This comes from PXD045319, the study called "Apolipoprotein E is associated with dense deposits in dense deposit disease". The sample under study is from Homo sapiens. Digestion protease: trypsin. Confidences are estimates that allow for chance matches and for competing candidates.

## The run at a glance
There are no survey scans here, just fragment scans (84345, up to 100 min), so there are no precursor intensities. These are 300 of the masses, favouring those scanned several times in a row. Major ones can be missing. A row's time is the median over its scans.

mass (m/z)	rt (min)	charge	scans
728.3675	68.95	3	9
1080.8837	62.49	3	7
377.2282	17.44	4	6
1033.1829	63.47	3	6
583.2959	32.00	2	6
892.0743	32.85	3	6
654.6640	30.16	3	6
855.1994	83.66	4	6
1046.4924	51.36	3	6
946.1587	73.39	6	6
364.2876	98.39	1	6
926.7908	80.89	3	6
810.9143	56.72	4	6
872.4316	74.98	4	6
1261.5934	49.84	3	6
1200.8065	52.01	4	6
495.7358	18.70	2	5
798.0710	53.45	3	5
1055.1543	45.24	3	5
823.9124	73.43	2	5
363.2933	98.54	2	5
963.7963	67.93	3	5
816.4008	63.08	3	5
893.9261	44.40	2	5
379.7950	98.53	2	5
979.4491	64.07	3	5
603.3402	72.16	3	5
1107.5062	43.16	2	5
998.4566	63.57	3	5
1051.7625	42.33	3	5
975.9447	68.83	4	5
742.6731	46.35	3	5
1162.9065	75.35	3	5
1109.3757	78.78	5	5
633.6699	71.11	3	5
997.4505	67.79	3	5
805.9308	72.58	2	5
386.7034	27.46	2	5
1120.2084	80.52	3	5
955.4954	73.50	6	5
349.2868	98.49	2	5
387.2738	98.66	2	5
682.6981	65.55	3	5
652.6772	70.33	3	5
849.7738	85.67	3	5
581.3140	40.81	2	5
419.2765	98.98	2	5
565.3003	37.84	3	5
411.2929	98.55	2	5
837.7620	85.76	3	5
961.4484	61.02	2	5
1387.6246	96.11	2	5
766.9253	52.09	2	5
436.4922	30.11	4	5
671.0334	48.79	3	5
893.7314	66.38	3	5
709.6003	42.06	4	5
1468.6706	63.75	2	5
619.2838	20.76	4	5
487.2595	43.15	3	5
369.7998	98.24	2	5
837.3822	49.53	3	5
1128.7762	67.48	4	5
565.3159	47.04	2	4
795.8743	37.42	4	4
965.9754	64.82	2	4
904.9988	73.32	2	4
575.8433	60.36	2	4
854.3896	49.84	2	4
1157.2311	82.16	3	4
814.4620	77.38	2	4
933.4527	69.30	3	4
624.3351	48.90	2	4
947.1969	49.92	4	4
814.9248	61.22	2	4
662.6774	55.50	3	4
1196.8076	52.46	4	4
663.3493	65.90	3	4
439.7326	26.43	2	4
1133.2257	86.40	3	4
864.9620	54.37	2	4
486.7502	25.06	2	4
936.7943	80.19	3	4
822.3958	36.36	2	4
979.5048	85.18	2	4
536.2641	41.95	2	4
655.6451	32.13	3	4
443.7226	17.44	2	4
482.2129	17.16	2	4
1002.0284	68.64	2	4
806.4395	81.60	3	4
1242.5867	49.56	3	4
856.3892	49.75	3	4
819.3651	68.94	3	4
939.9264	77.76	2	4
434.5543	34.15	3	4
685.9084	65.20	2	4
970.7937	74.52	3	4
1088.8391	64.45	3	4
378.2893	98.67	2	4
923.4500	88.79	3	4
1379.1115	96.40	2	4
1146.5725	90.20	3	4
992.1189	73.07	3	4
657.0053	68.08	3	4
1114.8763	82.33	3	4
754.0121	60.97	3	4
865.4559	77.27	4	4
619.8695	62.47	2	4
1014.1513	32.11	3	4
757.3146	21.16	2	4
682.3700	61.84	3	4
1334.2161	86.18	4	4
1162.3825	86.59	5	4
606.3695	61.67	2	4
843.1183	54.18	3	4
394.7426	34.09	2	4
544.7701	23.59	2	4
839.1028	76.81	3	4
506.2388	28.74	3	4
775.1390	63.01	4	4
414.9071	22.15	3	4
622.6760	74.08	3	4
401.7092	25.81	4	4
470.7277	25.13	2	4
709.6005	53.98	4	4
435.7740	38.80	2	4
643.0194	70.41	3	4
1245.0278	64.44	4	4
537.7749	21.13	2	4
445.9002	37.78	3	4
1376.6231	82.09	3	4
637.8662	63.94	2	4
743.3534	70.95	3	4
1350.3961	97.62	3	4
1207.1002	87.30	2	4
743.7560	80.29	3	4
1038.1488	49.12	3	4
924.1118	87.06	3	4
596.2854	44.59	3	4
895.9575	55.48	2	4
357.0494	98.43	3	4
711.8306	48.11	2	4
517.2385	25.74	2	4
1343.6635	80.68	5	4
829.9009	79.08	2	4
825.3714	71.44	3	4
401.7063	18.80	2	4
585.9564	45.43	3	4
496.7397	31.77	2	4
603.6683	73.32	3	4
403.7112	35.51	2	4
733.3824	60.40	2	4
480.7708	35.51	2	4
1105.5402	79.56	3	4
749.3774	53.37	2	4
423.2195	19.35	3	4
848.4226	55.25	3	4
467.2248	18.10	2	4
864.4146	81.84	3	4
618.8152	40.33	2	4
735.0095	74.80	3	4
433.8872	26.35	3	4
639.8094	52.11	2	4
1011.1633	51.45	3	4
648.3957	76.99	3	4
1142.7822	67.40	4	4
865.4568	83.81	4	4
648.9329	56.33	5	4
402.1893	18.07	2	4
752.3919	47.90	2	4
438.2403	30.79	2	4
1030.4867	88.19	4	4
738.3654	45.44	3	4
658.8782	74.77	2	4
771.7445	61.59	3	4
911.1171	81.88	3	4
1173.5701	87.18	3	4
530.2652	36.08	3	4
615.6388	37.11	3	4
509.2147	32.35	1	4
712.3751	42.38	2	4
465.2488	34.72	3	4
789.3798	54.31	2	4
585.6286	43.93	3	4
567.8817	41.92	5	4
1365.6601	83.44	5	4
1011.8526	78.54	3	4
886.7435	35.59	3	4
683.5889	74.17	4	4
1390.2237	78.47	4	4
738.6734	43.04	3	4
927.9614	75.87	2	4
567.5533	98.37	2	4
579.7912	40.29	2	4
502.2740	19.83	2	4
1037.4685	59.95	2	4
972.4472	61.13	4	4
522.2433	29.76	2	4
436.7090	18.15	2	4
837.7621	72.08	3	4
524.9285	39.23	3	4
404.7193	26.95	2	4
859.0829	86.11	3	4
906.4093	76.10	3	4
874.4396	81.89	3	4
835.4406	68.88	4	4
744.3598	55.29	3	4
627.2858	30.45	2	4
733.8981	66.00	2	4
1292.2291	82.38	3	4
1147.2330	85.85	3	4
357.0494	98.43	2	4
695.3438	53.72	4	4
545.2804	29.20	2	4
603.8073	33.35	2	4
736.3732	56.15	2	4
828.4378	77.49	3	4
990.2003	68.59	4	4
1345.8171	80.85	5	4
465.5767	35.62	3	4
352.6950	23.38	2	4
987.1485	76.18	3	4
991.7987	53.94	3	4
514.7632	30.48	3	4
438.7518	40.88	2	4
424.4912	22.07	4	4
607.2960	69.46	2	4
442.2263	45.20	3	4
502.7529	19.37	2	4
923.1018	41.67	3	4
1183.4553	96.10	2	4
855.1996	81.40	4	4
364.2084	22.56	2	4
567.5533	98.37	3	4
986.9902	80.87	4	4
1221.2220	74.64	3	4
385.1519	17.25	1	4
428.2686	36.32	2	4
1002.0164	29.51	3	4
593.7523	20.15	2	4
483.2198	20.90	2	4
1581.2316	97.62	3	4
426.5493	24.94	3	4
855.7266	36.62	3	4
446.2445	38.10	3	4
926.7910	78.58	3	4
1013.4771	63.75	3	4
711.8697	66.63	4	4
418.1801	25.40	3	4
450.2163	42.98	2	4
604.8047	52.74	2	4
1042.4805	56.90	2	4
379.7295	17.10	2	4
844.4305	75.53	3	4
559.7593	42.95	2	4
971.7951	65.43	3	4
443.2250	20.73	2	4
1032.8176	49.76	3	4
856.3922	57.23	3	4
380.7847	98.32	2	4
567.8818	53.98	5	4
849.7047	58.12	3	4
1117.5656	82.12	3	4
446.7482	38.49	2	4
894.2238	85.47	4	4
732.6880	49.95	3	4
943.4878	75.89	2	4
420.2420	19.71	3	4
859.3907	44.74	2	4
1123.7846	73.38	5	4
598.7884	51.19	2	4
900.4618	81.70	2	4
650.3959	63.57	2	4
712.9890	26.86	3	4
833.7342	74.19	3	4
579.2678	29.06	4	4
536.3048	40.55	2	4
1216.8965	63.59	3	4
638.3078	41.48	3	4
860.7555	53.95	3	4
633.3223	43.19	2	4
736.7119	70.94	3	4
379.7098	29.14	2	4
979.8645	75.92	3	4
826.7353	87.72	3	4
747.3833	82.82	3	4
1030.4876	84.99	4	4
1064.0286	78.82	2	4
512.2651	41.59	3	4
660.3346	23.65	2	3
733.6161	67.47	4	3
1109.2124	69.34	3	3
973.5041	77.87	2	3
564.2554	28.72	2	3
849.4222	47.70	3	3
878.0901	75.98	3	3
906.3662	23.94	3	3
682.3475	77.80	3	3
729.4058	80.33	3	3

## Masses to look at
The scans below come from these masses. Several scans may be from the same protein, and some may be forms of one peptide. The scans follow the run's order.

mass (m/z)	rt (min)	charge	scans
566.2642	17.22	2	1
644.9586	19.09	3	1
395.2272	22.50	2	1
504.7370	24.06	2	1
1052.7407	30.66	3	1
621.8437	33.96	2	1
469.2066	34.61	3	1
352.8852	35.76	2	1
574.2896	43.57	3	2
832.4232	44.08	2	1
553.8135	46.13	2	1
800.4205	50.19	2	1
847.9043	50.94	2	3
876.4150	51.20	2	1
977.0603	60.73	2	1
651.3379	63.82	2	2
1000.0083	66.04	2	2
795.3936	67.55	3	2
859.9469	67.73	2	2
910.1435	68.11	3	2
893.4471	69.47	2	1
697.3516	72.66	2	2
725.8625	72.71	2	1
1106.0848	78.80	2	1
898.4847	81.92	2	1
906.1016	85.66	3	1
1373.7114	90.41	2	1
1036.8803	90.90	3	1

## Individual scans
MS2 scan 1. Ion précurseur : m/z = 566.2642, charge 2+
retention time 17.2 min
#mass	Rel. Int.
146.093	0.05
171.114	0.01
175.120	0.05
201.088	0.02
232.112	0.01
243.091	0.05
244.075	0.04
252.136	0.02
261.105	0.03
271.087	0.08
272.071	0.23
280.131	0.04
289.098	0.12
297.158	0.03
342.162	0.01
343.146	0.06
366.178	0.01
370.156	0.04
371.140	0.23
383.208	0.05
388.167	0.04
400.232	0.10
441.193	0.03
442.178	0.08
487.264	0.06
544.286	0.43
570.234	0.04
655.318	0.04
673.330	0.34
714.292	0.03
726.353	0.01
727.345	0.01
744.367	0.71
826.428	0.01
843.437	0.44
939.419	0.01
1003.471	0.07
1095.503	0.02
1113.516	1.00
Ions assigned: y1 175.120 | y3 400.232 | y4 487.264 | y5 544.286 | y6 673.330 | y7 744.367 | y8 843.437 | y9 1003.471 | b2 289.098 | b3 388.167 | y3-NH3 383.208 | y6-H2O 655.318 | y7-H2O 726.353 | y7-NH3 727.345 | b2-H2O 271.087 | b2-NH3 272.071 | b3-H2O 370.156 | b3-NH3 371.140 | b4-H2O 441.193 | b4-NH3 442.178 | b5-H2O 570.234 | b7-H2O 714.292 | a2 261.105 | VA internal 171.114 | AE internal 201.088
Matches:
- QC(+57.02)VAEGSPQR (99%)

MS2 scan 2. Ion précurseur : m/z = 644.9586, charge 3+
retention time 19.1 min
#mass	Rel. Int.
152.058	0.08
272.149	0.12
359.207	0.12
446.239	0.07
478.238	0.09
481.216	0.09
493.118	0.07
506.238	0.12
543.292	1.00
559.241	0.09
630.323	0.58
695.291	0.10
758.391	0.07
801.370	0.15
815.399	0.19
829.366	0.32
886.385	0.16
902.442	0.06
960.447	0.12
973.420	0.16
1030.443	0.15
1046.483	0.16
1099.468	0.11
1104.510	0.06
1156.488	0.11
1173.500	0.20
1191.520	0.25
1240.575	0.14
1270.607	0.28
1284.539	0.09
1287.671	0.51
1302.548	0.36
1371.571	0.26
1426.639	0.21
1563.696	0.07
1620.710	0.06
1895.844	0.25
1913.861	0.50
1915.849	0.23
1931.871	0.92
Ions assigned: nothing assigned
Matches:
- C(+57.02)SRELRSFC(+57.02)AFSC(+57.02)PR (20%)
- AMKLGEEAFFYHSN(+0.98)C(+57.02)K (10%)
- AMKLGEEAFFYHSNC(+57.02)K selected as M+1 (10%)
- something else (60%)

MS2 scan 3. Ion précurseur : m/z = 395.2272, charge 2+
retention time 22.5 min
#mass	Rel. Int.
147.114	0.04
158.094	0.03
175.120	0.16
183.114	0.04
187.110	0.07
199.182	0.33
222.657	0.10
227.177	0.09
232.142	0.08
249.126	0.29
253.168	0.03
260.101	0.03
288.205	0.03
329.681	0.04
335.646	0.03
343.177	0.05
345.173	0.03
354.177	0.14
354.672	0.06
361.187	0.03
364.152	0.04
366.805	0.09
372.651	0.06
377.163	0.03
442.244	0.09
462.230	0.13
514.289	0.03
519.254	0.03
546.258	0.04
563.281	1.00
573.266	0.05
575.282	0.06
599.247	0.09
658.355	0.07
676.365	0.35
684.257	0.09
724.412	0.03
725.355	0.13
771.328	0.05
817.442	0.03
Ions assigned: y1 175.120 | y2 232.142 | y3 361.187 | y4 462.230 | y5 563.281 | y6 676.365 | b2 227.177 | y1-NH3 158.094 | y3-H2O 343.177 | y5-NH3 546.258 | y6-H2O 658.355 | y6-H2O++ 329.681 | a2 199.182
Matches:
- ILTTEGR (98%)

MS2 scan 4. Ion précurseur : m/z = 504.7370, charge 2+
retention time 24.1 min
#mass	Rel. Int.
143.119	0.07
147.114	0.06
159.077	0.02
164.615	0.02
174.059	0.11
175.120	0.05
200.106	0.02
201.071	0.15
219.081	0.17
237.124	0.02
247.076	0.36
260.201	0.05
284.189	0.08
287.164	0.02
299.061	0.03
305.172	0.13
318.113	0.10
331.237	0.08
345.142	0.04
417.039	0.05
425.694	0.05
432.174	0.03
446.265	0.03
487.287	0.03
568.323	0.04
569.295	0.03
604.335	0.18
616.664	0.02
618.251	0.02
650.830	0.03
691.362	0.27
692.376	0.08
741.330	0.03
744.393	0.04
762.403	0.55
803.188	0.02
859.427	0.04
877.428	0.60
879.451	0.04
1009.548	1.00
Ions assigned: y1 147.114 | y2 260.201 | y3 331.237 | y4 446.265 | y6 604.335 | y7 691.362 | y8 762.403 | y9 877.428 | b2 247.076 | b3 318.113 | y8-H2O 744.393 | y9-H2O 859.427 | a2 219.081 | AS internal 159.077 | TGDA internal 345.142
Matches:
- MDASTGDAIK (99%)

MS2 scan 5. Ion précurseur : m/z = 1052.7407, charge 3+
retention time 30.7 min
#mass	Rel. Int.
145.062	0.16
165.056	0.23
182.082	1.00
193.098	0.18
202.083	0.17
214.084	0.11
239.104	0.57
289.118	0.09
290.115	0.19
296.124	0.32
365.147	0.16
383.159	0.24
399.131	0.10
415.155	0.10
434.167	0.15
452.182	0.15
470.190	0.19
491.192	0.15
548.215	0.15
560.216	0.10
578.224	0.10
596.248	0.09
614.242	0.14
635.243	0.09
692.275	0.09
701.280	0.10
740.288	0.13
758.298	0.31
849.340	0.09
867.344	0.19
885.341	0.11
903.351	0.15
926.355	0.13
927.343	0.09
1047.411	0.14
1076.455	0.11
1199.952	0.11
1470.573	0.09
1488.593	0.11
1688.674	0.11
Ions assigned: y1 182.082 | y2 239.104 | y3 296.124 | y4 383.159 | y5 470.190 | y7 614.242 | y8 701.280 | y9 758.298 | y21 1688.674 | y22++ 926.355 | b2 145.062 | b4 365.147 | b5 452.182 | b9 740.288 | b10 903.351 | b12 1047.411 | b29++ 1199.952 | b3-H2O 290.115 | b5-H2O 434.167 | b6-H2O 491.192 | b7-H2O 548.215 | b8-H2O 635.243 | b10-H2O 885.341 | GSG internal 202.083 | SGGS internal 289.118
Matches:
- GSYGSGGSSYGSGGGSYGSGGGGGGHGSYGSGSSSGGY (90%)

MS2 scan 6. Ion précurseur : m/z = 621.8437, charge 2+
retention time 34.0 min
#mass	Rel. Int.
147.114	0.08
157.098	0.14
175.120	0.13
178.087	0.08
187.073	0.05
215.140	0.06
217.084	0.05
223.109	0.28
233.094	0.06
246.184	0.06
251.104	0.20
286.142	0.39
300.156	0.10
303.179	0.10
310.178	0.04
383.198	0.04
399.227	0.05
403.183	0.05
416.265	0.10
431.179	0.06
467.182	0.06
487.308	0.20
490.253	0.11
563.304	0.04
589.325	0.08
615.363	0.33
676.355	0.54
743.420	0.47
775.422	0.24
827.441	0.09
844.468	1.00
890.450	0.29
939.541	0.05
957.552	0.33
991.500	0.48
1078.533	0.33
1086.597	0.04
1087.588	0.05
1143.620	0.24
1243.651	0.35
Ions assigned: y1 175.120 | y2 303.179 | y3 416.265 | y5 615.363 | y6 743.420 | y7 844.468 | y8 957.552 | y9 1086.597 | y10 1143.620 | b2 157.098 | b3 286.142 | b4 399.227 | y8-H2O 939.541 | y10-H2O++ 563.304 | GE internal 187.073 | LT internal 215.140 | GEL internal 300.156
Matches:
- VGELTQQALQR (99%)
Looks chimeric with: YSTDVSVDEVK/2 at m/z 621.30, with y1 147.114 | y2 246.184 | b2 251.104 | b4 467.182 | y4 490.253 | y5 589.325 | y6 676.355 | y7 775.422 | y8 890.450 | y9 991.500 | y10 1078.533

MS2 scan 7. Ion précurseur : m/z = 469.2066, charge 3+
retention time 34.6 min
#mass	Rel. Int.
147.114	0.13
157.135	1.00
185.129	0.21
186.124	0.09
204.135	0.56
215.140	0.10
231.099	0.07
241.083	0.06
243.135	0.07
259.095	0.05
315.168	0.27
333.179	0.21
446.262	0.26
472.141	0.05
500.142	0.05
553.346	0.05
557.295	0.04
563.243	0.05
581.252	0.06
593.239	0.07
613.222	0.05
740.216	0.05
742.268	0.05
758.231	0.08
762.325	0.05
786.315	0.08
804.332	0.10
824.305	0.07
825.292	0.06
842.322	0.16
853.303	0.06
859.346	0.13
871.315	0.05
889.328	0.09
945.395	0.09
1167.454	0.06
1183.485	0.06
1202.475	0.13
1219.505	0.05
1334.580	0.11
Ions assigned: y1 147.114 | y2 204.135 | y3 333.179 | y4 446.262 | y11 1334.580 | b2 185.129 | b10 1202.475 | y2-H2O 186.124 | y3-H2O 315.168 | y5-H2O 557.295 | a2 157.135 | EL-CO internal 215.140 | EL internal 243.135
Matches:
- ALEESNYELEGK + an aluminium ion in place of three protons (+23.958 Da) (site open) (90%)

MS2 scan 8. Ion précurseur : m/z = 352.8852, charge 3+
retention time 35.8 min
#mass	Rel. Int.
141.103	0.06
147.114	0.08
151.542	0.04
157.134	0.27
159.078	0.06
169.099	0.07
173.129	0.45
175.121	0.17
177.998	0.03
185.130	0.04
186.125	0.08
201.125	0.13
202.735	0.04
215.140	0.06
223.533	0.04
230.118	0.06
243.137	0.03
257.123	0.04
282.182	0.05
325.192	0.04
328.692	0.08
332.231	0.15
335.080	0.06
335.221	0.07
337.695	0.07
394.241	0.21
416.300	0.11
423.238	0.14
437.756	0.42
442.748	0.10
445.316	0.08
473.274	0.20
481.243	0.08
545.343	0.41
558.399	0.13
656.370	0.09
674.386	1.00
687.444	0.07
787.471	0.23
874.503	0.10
Ions assigned: y1 175.121 | y3 416.300 | y4 545.343 | y5 674.386 | y5++ 337.695 | y6 787.471 | y6++ 394.241 | y5-H2O 656.370 | y5-H2O++ 328.692 | LE-CO internal 215.140 | LE internal 243.137
Matches:
- GVLLEEKLR (99%)

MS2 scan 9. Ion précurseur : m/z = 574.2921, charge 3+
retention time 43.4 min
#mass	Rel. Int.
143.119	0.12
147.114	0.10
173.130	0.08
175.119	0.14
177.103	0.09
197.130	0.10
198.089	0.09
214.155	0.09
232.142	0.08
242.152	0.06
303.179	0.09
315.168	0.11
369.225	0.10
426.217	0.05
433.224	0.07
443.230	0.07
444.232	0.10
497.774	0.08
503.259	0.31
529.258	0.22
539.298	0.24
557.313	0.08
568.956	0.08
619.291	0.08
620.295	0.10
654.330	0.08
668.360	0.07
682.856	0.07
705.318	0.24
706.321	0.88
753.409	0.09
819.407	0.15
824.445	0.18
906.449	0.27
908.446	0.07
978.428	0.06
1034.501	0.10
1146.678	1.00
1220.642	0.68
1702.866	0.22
Ions assigned: y1 175.119 | y2 232.142 | y4 539.298 | y5 654.330 | y6 753.409 | y7 824.445 | y9++ 497.774 | y11 1220.642 | y13++ 682.856 | GIA internal 242.152
Matches:
- QDLGSPEGIAVDH(+57.02)LGR (70%)
- something else (30%)

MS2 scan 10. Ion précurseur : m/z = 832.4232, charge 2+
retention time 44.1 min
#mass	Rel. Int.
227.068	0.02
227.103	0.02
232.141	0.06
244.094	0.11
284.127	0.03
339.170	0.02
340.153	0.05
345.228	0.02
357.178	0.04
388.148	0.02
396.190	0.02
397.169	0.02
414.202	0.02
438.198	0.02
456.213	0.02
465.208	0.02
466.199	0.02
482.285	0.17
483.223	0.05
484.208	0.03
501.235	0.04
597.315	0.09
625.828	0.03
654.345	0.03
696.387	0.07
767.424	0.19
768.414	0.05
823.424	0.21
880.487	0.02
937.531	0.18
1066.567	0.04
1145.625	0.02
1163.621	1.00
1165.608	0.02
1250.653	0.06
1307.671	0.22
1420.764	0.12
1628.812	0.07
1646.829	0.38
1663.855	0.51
Ions assigned: y2 232.141 | y3 345.228 | y4 482.285 | y5 597.315 | y6 696.387 | y7 767.424 | y8 880.487 | y9 937.531 | y10 1066.567 | y11 1163.621 | y12 1250.653 | y12++ 625.828 | y13 1307.671 | y13++ 654.345 | y14 1420.764 | y15++ 768.414 | b2 244.094 | b3 357.178 | b4 414.202 | b5 501.235 | y11-H2O 1145.625 | b2-NH3 227.068 | b3-H2O 339.170 | b3-NH3 340.153 | b4-H2O 396.190 | b4-NH3 397.169 | b5-H2O 483.223 | b5-NH3 484.208 | precursor-H2O++ 823.424 | precursor 1663.855 | PE internal 227.103 | PEG internal 284.127
Matches:
- QDLGSPEGIAVDHLGR (99%)

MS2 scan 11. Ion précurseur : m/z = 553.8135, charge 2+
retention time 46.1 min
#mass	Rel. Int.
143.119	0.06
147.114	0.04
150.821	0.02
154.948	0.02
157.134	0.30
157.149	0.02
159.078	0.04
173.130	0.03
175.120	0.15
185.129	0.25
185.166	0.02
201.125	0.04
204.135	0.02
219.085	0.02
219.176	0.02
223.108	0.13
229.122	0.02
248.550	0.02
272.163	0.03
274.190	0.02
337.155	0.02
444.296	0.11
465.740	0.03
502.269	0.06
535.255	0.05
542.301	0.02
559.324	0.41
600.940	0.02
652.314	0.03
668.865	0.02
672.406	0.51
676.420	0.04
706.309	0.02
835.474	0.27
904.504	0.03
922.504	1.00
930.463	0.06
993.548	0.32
Ions assigned: y1 175.120 | y2 274.190 | y3 444.296 | y4 559.324 | y5 672.406 | y6 835.474 | y7 922.504 | y8 993.548 | b2 185.129 | b3 272.163 | y4-NH3 542.301 | y7-H2O 904.504 | a2 157.134 | AS internal 159.078 | LD-CO internal 201.125 | LD internal 229.122 | K(ac) immonium 143.119
Matches:
- LASYLDK(+42.01)VR (90%)

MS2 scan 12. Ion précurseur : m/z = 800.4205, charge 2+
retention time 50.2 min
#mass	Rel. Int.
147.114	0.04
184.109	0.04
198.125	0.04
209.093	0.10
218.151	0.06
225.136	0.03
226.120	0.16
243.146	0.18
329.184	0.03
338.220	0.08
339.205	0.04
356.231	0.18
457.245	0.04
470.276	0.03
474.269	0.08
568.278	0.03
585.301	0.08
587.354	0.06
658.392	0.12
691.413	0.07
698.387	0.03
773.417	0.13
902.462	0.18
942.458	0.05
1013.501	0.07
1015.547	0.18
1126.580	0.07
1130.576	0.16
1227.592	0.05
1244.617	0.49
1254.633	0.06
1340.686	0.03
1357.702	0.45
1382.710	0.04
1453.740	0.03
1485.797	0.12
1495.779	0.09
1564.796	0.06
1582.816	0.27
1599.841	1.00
Ions assigned: y1 147.114 | y2 218.151 | y4 474.269 | y5 587.354 | y6 658.392 | y7 773.417 | y8 902.462 | y9 1015.547 | y10 1130.576 | y11 1244.617 | y12 1357.702 | y13 1485.797 | b2 243.146 | b3 356.231 | b4 470.276 | b5 585.301 | b6 698.387 | b8 942.458 | b9 1013.501 | b10 1126.580 | b11 1254.633 | b12 1382.710 | b13 1453.740 | y3-NH3 329.184 | y4-NH3 457.245 | y11-NH3 1227.592 | y12-NH3 1340.686 | b2-H2O 225.136 | b2-NH3 226.120 | b3-H2O 338.220 | b3-NH3 339.205 | b5-NH3 568.278 | precursor 1599.841
Matches:
- NKLNDLEDALQQAK (99%)

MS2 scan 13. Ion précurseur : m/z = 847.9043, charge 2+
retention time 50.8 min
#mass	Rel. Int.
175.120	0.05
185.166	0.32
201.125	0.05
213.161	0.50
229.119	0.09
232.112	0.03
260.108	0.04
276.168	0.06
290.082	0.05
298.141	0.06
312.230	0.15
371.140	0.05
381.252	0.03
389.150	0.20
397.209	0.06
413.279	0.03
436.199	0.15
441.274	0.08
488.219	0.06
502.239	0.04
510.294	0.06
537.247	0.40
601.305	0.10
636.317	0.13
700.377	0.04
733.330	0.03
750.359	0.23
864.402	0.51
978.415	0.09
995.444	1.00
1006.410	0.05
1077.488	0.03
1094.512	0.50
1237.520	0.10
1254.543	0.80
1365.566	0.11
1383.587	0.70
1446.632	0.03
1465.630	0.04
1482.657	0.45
Ions assigned: y1 175.120 | y2 276.168 | y3 436.199 | y4 537.247 | y5 636.317 | y6 750.359 | y7 864.402 | y8 995.444 | y9 1094.512 | y10 1254.543 | y11 1383.587 | y12 1482.657 | b2 213.161 | b3 312.230 | b4 441.274 | b5 601.305 | b6 700.377 | y6-NH3 733.330 | y8-NH3 978.415 | y9-NH3 1077.488 | y10-NH3 1237.520 | y11-H2O 1365.566 | y12-NH3 1465.630 | a2 185.166 | a4 413.279 | VT internal 201.125 | VE internal 229.119 | C(+57.02)V-CO internal 232.112 | C(+57.02)V internal 260.108 | EC(+57.02) internal 290.082 | VEC(+57.02)-H2O internal 371.140 | VEC(+57.02) internal 389.150 | VVEC(+57.02) internal 488.219
Matches:
- LVVEC(+57.02)VMNNVTC(+57.02)TR (99%)

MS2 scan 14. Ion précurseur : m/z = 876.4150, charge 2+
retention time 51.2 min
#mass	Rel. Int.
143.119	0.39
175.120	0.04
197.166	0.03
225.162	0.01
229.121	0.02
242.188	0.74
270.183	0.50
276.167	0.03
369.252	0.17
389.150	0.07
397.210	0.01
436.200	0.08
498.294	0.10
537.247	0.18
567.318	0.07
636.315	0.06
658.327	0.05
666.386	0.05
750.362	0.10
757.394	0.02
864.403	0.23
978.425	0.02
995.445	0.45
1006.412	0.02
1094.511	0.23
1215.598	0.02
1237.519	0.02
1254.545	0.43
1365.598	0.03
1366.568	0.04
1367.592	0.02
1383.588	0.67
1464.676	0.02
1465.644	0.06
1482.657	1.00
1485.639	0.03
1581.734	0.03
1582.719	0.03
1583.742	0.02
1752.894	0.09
Relative to scan 13, this peptide measures about 57.02 Da heavier. Recurring here: scan 13's y5, y6, y7, y8, y9, y10, y11 and y12. Moved by the same mass: scan 13's b2 to 270.183, b3 to 369.252, b4 to 498.294, b5 to 658.327, b6 to 757.394.
Ions assigned: y1 175.120 | y2 276.167 | y3 436.200 | y4 537.247 | y5 636.315 | y6 750.362 | y7 864.403 | y8 995.445 | y9 1094.511 | y10 1254.545 | y11 1383.588 | y12 1482.657 | y13 1581.734 | b2 270.183 | b3 369.252 | b4 498.294 | b5 658.327 | b6 757.394 | b10 1215.598 | y8-NH3 978.425 | y10-NH3 1237.519 | y11-NH3 1366.568 | y12-NH3 1465.644 | a1 143.119 | a2 242.188 | VE internal 229.121 | VEC(+57.02) internal 389.150
Matches:
- (+57.02)-LVVEC(+57.02)VMNNVTC(+57.02)TR (85%)
- something else (15%)

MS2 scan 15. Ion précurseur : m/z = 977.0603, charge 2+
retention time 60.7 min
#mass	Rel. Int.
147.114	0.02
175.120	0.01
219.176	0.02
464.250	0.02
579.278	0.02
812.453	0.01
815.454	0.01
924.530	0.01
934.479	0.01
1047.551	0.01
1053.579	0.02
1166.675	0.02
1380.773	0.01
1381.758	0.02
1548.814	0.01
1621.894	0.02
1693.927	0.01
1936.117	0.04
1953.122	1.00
Ions assigned: y1 147.114 | b8 924.530 | b9 1053.579 | b10 1166.675 | b12 1381.758 | b15 1693.927 | precursor 1953.122
Matches:
- RNVQALEIELQSQLALK (90%)

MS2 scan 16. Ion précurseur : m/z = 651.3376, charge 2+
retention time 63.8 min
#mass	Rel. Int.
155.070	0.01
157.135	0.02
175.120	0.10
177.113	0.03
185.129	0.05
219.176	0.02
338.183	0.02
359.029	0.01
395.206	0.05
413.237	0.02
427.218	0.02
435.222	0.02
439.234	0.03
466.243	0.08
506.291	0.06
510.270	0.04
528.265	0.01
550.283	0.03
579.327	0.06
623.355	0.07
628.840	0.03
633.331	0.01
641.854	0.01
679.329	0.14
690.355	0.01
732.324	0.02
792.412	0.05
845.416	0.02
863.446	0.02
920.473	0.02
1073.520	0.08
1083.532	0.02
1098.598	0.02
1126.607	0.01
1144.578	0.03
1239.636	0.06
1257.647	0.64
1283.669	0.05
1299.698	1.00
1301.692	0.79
Ions assigned: y1 175.120 | y2 338.183 | y3 439.234 | y4 510.270 | y5 623.355 | b2 185.129 | b5 550.283 | b6 679.329 | b7 792.412 | b8 863.446 | a2 157.135
Matches:
- LALDIEIATYR with an aluminium ion in place of three protons (+23.958 Da); the site is not settled (20%)
- LALDLEIATYR and an aluminium ion in place of three protons (+23.958 Da), position not fixed by the fragments (20%)
- something else (60%)

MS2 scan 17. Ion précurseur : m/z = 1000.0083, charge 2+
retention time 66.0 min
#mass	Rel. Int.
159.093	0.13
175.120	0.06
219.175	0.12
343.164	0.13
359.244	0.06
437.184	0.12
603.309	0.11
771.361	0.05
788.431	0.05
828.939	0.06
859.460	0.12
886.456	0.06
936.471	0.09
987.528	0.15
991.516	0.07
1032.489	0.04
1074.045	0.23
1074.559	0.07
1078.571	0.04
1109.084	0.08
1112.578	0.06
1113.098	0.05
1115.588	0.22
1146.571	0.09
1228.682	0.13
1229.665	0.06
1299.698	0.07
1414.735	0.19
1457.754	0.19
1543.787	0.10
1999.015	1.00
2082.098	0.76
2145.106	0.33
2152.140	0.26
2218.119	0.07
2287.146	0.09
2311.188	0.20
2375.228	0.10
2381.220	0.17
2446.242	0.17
Ions assigned: y1 175.120 | y3 359.244 | y5 603.309 | y6 788.431 | y7 859.460 | y8 987.528 | y9 1115.588 | y10 1228.682 | y11 1299.698 | y12 1414.735 | y13 1543.787 | y14++ 828.939 | y15++ 886.456 | b3 343.164 | b7 771.361 | precursor-NH3++ 991.516 | precursor 1999.015
Matches:
- LNDLEDALQQAK(+57.02)EDLAR (85%)
- something else (15%)

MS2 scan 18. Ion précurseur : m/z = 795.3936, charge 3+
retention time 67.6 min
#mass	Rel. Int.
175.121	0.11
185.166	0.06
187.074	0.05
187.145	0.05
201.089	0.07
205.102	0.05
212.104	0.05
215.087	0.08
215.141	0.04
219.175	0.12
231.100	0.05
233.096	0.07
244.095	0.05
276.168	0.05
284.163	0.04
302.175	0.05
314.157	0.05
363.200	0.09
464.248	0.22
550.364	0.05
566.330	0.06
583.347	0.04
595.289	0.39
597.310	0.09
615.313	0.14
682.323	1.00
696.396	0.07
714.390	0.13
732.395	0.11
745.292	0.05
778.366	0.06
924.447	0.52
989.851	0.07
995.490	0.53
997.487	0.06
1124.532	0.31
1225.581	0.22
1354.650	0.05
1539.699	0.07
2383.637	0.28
Ions assigned: y1 175.121 | y2 276.168 | y3 363.200 | y4 464.248 | y5 595.289 | y6 682.323 | y8 924.447 | y9 995.490 | y10 1124.532 | y11 1225.581 | y15 1539.699 | b2 233.096 | b7 732.395 | b2-H2O 215.087 | b3-H2O 314.157 | b6-H2O 615.313 | b7-H2O 714.390 | a2 205.102 | GE internal 187.074 | TL-CO internal 187.145 | EA internal 201.089 | TL internal 215.141 | TE internal 231.100 | GEG internal 244.095
Matches:
- MTVSTLVLGEGATEAEISMTSTR (99%)

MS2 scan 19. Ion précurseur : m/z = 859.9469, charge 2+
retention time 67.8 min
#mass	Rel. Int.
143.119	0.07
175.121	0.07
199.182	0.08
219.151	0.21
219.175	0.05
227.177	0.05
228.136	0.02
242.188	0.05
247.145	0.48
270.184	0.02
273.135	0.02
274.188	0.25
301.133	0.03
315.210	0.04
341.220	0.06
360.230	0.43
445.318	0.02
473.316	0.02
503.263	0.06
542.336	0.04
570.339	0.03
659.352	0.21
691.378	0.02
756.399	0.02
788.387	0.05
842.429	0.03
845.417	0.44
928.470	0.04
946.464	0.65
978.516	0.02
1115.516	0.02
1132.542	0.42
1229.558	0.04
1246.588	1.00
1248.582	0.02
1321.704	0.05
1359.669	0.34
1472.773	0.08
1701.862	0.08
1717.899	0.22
Ions assigned: y1 175.121 | y2 274.188 | y4 503.263 | y6 659.352 | y7 788.387 | y8 845.417 | y9 946.464 | y10 1132.542 | y11 1246.588 | y12 1359.669 | y13 1472.773 | b2 247.145 | b3 360.230 | b4 473.316 | y10-NH3 1115.516 | y11-NH3 1229.558 | b5-NH3 570.339 | a2 219.151 | a4 445.318 | LI-CO internal 199.182 | LI internal 227.177 | IN internal 228.136 | NW-CO internal 273.135 | NW internal 301.133 | LIN internal 341.220
Matches:
- FVLINWTGEGVNDVR (99%)

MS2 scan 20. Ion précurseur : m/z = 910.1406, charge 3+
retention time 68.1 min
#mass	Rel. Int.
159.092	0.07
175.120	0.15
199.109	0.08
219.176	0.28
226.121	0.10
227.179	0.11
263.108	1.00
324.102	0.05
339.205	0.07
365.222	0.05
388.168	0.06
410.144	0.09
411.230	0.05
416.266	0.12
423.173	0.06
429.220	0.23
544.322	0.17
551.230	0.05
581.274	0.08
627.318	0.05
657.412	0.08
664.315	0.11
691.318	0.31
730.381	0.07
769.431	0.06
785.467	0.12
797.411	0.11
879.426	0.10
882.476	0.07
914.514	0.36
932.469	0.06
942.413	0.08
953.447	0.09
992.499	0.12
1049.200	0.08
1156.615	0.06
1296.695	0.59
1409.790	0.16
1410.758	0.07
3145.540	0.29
Ions assigned: y1 175.120 | y3 416.266 | y4 544.322 | y5 657.412 | y6 785.467 | y7 914.514 | y11 1296.695 | y12 1409.790 | y13++ 769.431 | b2 324.102 | b3 423.173 | b4 551.230 | b5 664.315 | b8 992.499 | C(+57.02)VQ internal 388.168
Matches:
- YC(+57.02)VQLSQIQAQIS(-18.01)ALEEQLQQIR (60%)
- YC(+57.02)VQLSQIQAQISALE(-18.01)EQLQQIR (25%)
- something else (15%)

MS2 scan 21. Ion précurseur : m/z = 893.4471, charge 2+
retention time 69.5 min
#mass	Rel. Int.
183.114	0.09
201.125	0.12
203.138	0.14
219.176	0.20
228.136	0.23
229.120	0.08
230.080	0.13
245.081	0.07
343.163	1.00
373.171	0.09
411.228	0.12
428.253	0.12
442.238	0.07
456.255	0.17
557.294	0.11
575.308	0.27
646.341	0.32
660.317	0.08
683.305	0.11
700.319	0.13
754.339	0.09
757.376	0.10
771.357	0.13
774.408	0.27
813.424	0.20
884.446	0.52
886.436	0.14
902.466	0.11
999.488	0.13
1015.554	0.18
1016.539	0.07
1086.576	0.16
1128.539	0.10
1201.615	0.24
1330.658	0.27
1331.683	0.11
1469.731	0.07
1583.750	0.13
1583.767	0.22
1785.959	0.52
Compared with scan 17, this peptide measures about 213.12 Da lighter. Recurring here: scan 17's b3 and b7. Shifted by that mass: that scan's y6 to 575.308 (y5 here), y7 to 646.341 (y6 here), y8 to 774.408 (y7 here), y9 to 902.466 (y8 here), y10 to 1015.554 (y9 here).
Ions assigned: y2 203.138 | y5 575.308 | y6 646.341 | y7 774.408 | y8 902.466 | y9 1015.554 | y10 1086.576 | y11 1201.615 | y12 1330.658 | b2 228.136 | b3 343.163 | b4 456.255 | b6 700.319 | b7 771.357 | b8 884.446 | b14 1583.750 | y5-H2O 557.294 | y7-NH3 757.376 | b7-NH3 754.339 | a4 428.253 | DL-CO internal 201.125 | DL internal 229.120 | ND internal 230.080 | ED internal 245.081 | KED internal 373.171
Matches:
- LNDLEDALQQAKEDLA (99%)

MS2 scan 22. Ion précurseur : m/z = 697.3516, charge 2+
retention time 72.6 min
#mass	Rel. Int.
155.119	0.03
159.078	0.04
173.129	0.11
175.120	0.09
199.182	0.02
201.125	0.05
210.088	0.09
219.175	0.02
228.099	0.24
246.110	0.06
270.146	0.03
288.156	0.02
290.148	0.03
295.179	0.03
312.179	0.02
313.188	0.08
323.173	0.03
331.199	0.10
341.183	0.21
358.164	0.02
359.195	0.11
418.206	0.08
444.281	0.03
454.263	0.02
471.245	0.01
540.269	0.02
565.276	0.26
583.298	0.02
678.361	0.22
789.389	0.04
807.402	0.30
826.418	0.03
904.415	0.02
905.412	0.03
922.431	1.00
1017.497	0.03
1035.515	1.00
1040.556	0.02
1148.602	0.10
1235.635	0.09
Ions assigned: y1 175.120 | y2 290.148 | y3 418.206 | y4 565.276 | y5 678.361 | y6 807.402 | y7 922.431 | y8 1035.515 | y9 1148.602 | y10 1235.635 | b2 159.078 | b3 246.110 | b4 359.195 | y6-H2O 789.389 | y7-H2O 904.415 | y7-NH3 905.412 | y8-H2O 1017.497 | b3-H2O 228.099 | b4-H2O 341.183 | a4 331.199 | SI-CO internal 173.129 | SI internal 201.125 | SSI-H2O internal 270.146 | SSI internal 288.156 | IDE internal 358.164 | IIDE internal 471.245
Matches:
- ASSIIDELFQDR (99%)

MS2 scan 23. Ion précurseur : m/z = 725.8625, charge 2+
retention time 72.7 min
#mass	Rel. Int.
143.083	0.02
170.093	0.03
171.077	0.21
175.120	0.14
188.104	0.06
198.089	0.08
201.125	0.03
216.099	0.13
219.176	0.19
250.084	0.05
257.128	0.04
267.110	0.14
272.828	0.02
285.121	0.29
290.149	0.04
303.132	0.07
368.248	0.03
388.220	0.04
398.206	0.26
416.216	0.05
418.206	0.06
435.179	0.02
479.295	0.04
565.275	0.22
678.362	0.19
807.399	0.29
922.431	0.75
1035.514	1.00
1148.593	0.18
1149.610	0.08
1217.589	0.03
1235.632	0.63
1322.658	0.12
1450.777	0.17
Relative to scan 22, the neutral mass is about 57.02 Da heavier. The peaks in common include scan 22's y3, y4, y5, y6, y7, y8, y9 and y10. Shifted by that mass: scan 22's b2 to 216.099, b3 to 303.132, b4 to 416.216.
Ions assigned: y1 175.120 | y2 290.149 | y3 418.206 | y4 565.275 | y5 678.362 | y6 807.399 | y7 922.431 | y8 1035.514 | y9 1148.593 | y10 1235.632 | y11 1322.658 | b2 216.099 | b3 303.132 | b4 416.216 | b2-H2O 198.089 | b3-H2O 285.121 | b4-H2O 398.206 | a2 188.104 | a4 388.220 | SI internal 201.125
Matches:
- (+57.02)-ASSIIDELFQDR (80%)
- something else (20%)

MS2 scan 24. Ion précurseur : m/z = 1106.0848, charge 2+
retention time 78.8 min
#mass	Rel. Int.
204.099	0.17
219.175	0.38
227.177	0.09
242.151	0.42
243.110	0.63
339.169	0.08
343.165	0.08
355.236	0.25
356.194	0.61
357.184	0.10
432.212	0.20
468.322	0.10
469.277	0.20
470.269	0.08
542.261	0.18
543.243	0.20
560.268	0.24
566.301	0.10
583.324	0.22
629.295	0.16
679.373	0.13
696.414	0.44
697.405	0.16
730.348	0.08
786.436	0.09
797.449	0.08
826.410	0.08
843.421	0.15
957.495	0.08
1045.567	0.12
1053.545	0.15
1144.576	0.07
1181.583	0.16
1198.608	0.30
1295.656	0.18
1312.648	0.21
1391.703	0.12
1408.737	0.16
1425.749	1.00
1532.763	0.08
Ions assigned: y2 204.099 | y4 432.212 | y5 560.268 | y7 786.436 | b2 243.110 | b3 356.194 | b4 469.277 | b5 583.324 | b6 696.414 | b7 797.449 | b11 1198.608 | b12 1312.648 | b13 1425.749 | y5-H2O 542.261 | y5-NH3 543.243 | y12-H2O 1295.656 | b3-NH3 339.169 | b5-NH3 566.301 | b6-NH3 679.373 | b11-NH3 1181.583 | IL internal 227.177 | QI internal 242.151 | IDN internal 343.165 | QIL internal 355.236 | ILLQ internal 468.322
Matches:
- NQILNLTTDNANILLQIDNA (99%)

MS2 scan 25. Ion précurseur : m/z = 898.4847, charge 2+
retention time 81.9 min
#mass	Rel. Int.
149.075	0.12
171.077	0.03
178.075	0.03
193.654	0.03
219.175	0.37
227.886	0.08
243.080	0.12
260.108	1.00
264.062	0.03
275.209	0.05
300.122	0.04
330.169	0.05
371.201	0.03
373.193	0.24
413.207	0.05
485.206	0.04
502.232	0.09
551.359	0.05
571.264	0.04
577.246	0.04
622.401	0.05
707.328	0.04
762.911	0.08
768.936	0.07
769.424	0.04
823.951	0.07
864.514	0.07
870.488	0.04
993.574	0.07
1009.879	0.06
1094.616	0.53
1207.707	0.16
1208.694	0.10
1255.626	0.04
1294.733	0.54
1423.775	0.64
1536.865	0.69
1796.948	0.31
Ions assigned: y2 275.209 | y4 551.359 | y5 622.401 | y7 864.514 | y8 993.574 | y9 1094.616 | y10 1207.707 | y11 1294.733 | y12 1423.775 | y13 1536.865 | y13++ 768.936 | b2 260.108 | b3 373.193 | b4 502.232 | y14-H2O++ 823.951 | b2-NH3 243.080 | b4-NH3 485.206 | b5-H2O 571.264 | IES internal 330.169
Matches:
- MQIESLTEELAYLKK (90%)

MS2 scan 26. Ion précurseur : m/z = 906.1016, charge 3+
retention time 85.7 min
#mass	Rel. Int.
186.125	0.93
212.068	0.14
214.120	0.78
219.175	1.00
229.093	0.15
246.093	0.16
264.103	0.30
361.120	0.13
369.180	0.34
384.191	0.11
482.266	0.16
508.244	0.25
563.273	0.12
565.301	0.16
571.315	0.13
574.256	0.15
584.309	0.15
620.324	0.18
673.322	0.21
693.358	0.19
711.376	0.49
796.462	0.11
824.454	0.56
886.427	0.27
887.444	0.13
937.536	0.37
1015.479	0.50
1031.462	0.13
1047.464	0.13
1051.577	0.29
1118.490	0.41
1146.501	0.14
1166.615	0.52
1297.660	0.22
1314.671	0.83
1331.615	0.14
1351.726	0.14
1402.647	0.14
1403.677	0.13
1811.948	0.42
Ions assigned: y2 264.103 | y12 1314.671 | b2 214.120 | b6 574.256 | b7 673.322 | b9 886.427 | b10 1015.479 | b11 1146.501 | b13 1331.615 | b14 1402.647 | y2-H2O 246.093 | y3-NH3 361.120 | y12-NH3 1297.660 | b4-H2O 384.191 | a2 186.125 | NN internal 229.093 | PGVD internal 369.180 | PGVDL internal 482.266
Matches:
- NVSTGDVNVEMNAAPGVDLTQLLNNM (90%)

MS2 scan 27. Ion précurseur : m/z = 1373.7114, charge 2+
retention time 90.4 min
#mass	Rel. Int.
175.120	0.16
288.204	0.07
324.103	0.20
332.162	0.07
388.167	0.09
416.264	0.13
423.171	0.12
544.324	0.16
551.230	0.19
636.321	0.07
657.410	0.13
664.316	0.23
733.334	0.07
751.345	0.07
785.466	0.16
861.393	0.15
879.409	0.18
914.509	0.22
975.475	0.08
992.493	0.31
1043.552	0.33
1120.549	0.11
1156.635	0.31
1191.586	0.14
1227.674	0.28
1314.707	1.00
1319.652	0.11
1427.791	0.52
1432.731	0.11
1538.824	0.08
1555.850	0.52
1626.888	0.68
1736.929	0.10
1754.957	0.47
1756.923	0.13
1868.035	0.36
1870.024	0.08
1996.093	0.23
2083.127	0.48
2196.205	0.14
Ions assigned: y1 175.120 | y2 288.204 | y3 416.264 | y4 544.324 | y5 657.410 | y6 785.466 | y7 914.509 | y8 1043.552 | y9 1156.635 | y10 1227.674 | y11 1314.707 | y12 1427.791 | y13 1555.850 | y14 1626.888 | y15 1754.957 | y16 1868.035 | y17 1996.093 | y18 2083.127 | y19 2196.205 | b2 324.103 | b3 423.171 | b4 551.230 | b5 664.316 | b6 751.345 | b7 879.409 | b8 992.493 | b9 1120.549 | b10 1191.586 | b11 1319.652 | b12 1432.731 | y13-NH3 1538.824 | y15-H2O 1736.929 | b6-H2O 733.334 | b7-H2O 861.393 | a5 636.321 | C(+57.02)VQ internal 388.167
Matches:
- YC(+57.02)VQLSQIQAQISALEEQLQQIR (99%)

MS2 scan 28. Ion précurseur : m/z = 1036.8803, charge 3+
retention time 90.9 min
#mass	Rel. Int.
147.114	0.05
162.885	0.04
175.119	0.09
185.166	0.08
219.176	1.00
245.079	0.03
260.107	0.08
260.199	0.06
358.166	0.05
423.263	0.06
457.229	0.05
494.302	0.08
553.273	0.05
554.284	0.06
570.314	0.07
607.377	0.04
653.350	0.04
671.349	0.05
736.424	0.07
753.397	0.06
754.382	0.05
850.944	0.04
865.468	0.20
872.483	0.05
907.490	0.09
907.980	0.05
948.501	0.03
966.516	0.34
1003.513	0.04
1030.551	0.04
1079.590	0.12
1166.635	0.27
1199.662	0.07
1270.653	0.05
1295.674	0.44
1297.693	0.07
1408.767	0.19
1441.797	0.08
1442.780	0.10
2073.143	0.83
Ions assigned: y1 147.114 | y2 260.199 | y3 423.263 | y4 494.302 | y5 607.377 | y6 736.424 | y7 865.468 | y8 966.516 | y9 1079.590 | y10 1166.635 | y11 1295.674 | y12 1408.767 | b4 457.229 | b5 570.314 | b6 671.349 | b11 1199.662 | b13 1441.797 | b15++ 850.944 | b16++ 907.490 | y8-H2O 948.501 | b6-H2O 653.350 | a2 185.166 | DE internal 245.079 | MQ internal 260.107
Matches:
- VLDELTLTKADLEMQIESLTEELAYLK (99%)

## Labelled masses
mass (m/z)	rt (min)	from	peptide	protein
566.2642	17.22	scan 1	QC(+57.02)VAEGSPQR	NID1
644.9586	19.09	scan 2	C(+57.02)SRELRSFC(+57.02)AFSC(+57.02)PR (only a guess)	-
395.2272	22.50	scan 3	ILTTEGR	DHX9
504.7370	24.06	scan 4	MDASTGDAIK	FERMT2
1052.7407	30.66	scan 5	GSYGSGGSSYGSGGGSYGSGGGGGGHGSYGSGSSSGGY	KRT1 (or a close relative), a contaminant
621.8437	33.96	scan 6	VGELTQQALQR	PARD3B
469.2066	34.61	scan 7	ALEESNYELEGK, carrying an aluminium ion in place of three protons (+23.958 Da) at an undetermined site	KRT10 (or a close relative), a contaminant
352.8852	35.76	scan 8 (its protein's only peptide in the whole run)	GVLLEEKLR	MICALL1 (rests on one peptide)
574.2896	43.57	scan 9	QDLGSPEGIAVDH(+57.02)LGR (uncertain)	NID1, if the peptide is right
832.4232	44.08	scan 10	QDLGSPEGIAVDHLGR	NID1
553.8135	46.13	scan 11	LASYLDK(+42.01)VR	KRT10 (or a close relative), a contaminant
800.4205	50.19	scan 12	NKLNDLEDALQQAK	KRT1 (or a close relative), a contaminant
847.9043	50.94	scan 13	LVVEC(+57.02)VMNNVTC(+57.02)TR	FABP5
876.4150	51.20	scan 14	(+57.02)-LVVEC(+57.02)VMNNVTC(+57.02)TR	FABP5
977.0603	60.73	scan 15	RNVQALEIELQSQLALK	KRT10 (or a close relative), a contaminant
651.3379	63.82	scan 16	LALDIEIATYR with an aluminium ion in place of three protons (+23.958 Da); the site is not settled (only a guess)	KRT1 (or a close relative), a contaminant, if the peptide is right
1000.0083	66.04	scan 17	LNDLEDALQQAK(+57.02)EDLAR	KRT1 (or a close relative), a contaminant
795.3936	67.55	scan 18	MTVSTLVLGEGATEAEISMTSTR	AMBP
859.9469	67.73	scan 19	FVLINWTGEGVNDVR	DBNL
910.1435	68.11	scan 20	YC(+57.02)VQLSQIQAQIS(-18.01)ALEEQLQQIR (site uncertain)	KRT10 (or a close relative), a contaminant
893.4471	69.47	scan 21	LNDLEDALQQAKEDLA	KRT1 (or a close relative), a contaminant
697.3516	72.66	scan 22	ASSIIDELFQDR	CLU
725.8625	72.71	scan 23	(+57.02)-ASSIIDELFQDR (uncertain)	CLU, if the peptide is right
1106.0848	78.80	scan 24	NQILNLTTDNANILLQIDNA	KRT10 (or a close relative), a contaminant
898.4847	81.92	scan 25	MQIESLTEELAYLKK	KRT10 (or a close relative), a contaminant
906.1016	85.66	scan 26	NVSTGDVNVEMNAAPGVDLTQLLNNM	KRT10 (or a close relative), a contaminant
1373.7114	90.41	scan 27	YC(+57.02)VQLSQIQAQISALEEQLQQIR	KRT10 (or a close relative), a contaminant
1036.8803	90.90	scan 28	VLDELTLTKADLEMQIESLTEELAYLK	KRT10 (or a close relative), a contaminant

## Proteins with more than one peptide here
- Scans 1 and 10: 2 peptides of Nidogen-1 (NID1, P14543). These scans cover residues 424-433 and 1018-1033 of its 1247 residues. Scan 9 may belong here too.
- Scans 5, 12, 17 and 21: 4 peptides of Keratin, type II cytoskeletal 1 (KRT1, P04264), a common contaminant. These scans cover residues 442-460 and 550-587 of its 644 residues. Scan 16 may belong here too.
- Scans 7, 11, 15, 20, 24, 25, 26, 27 and 28: 8 peptides of Keratin, type I cytoskeletal 10 (KRT10, P13645), a common contaminant. These scans cover residues 157-177, 208-227, 258-285, 296-321, 370-386 and 400-422 of its 584 residues. 1 of the peptides could also come from a close relative.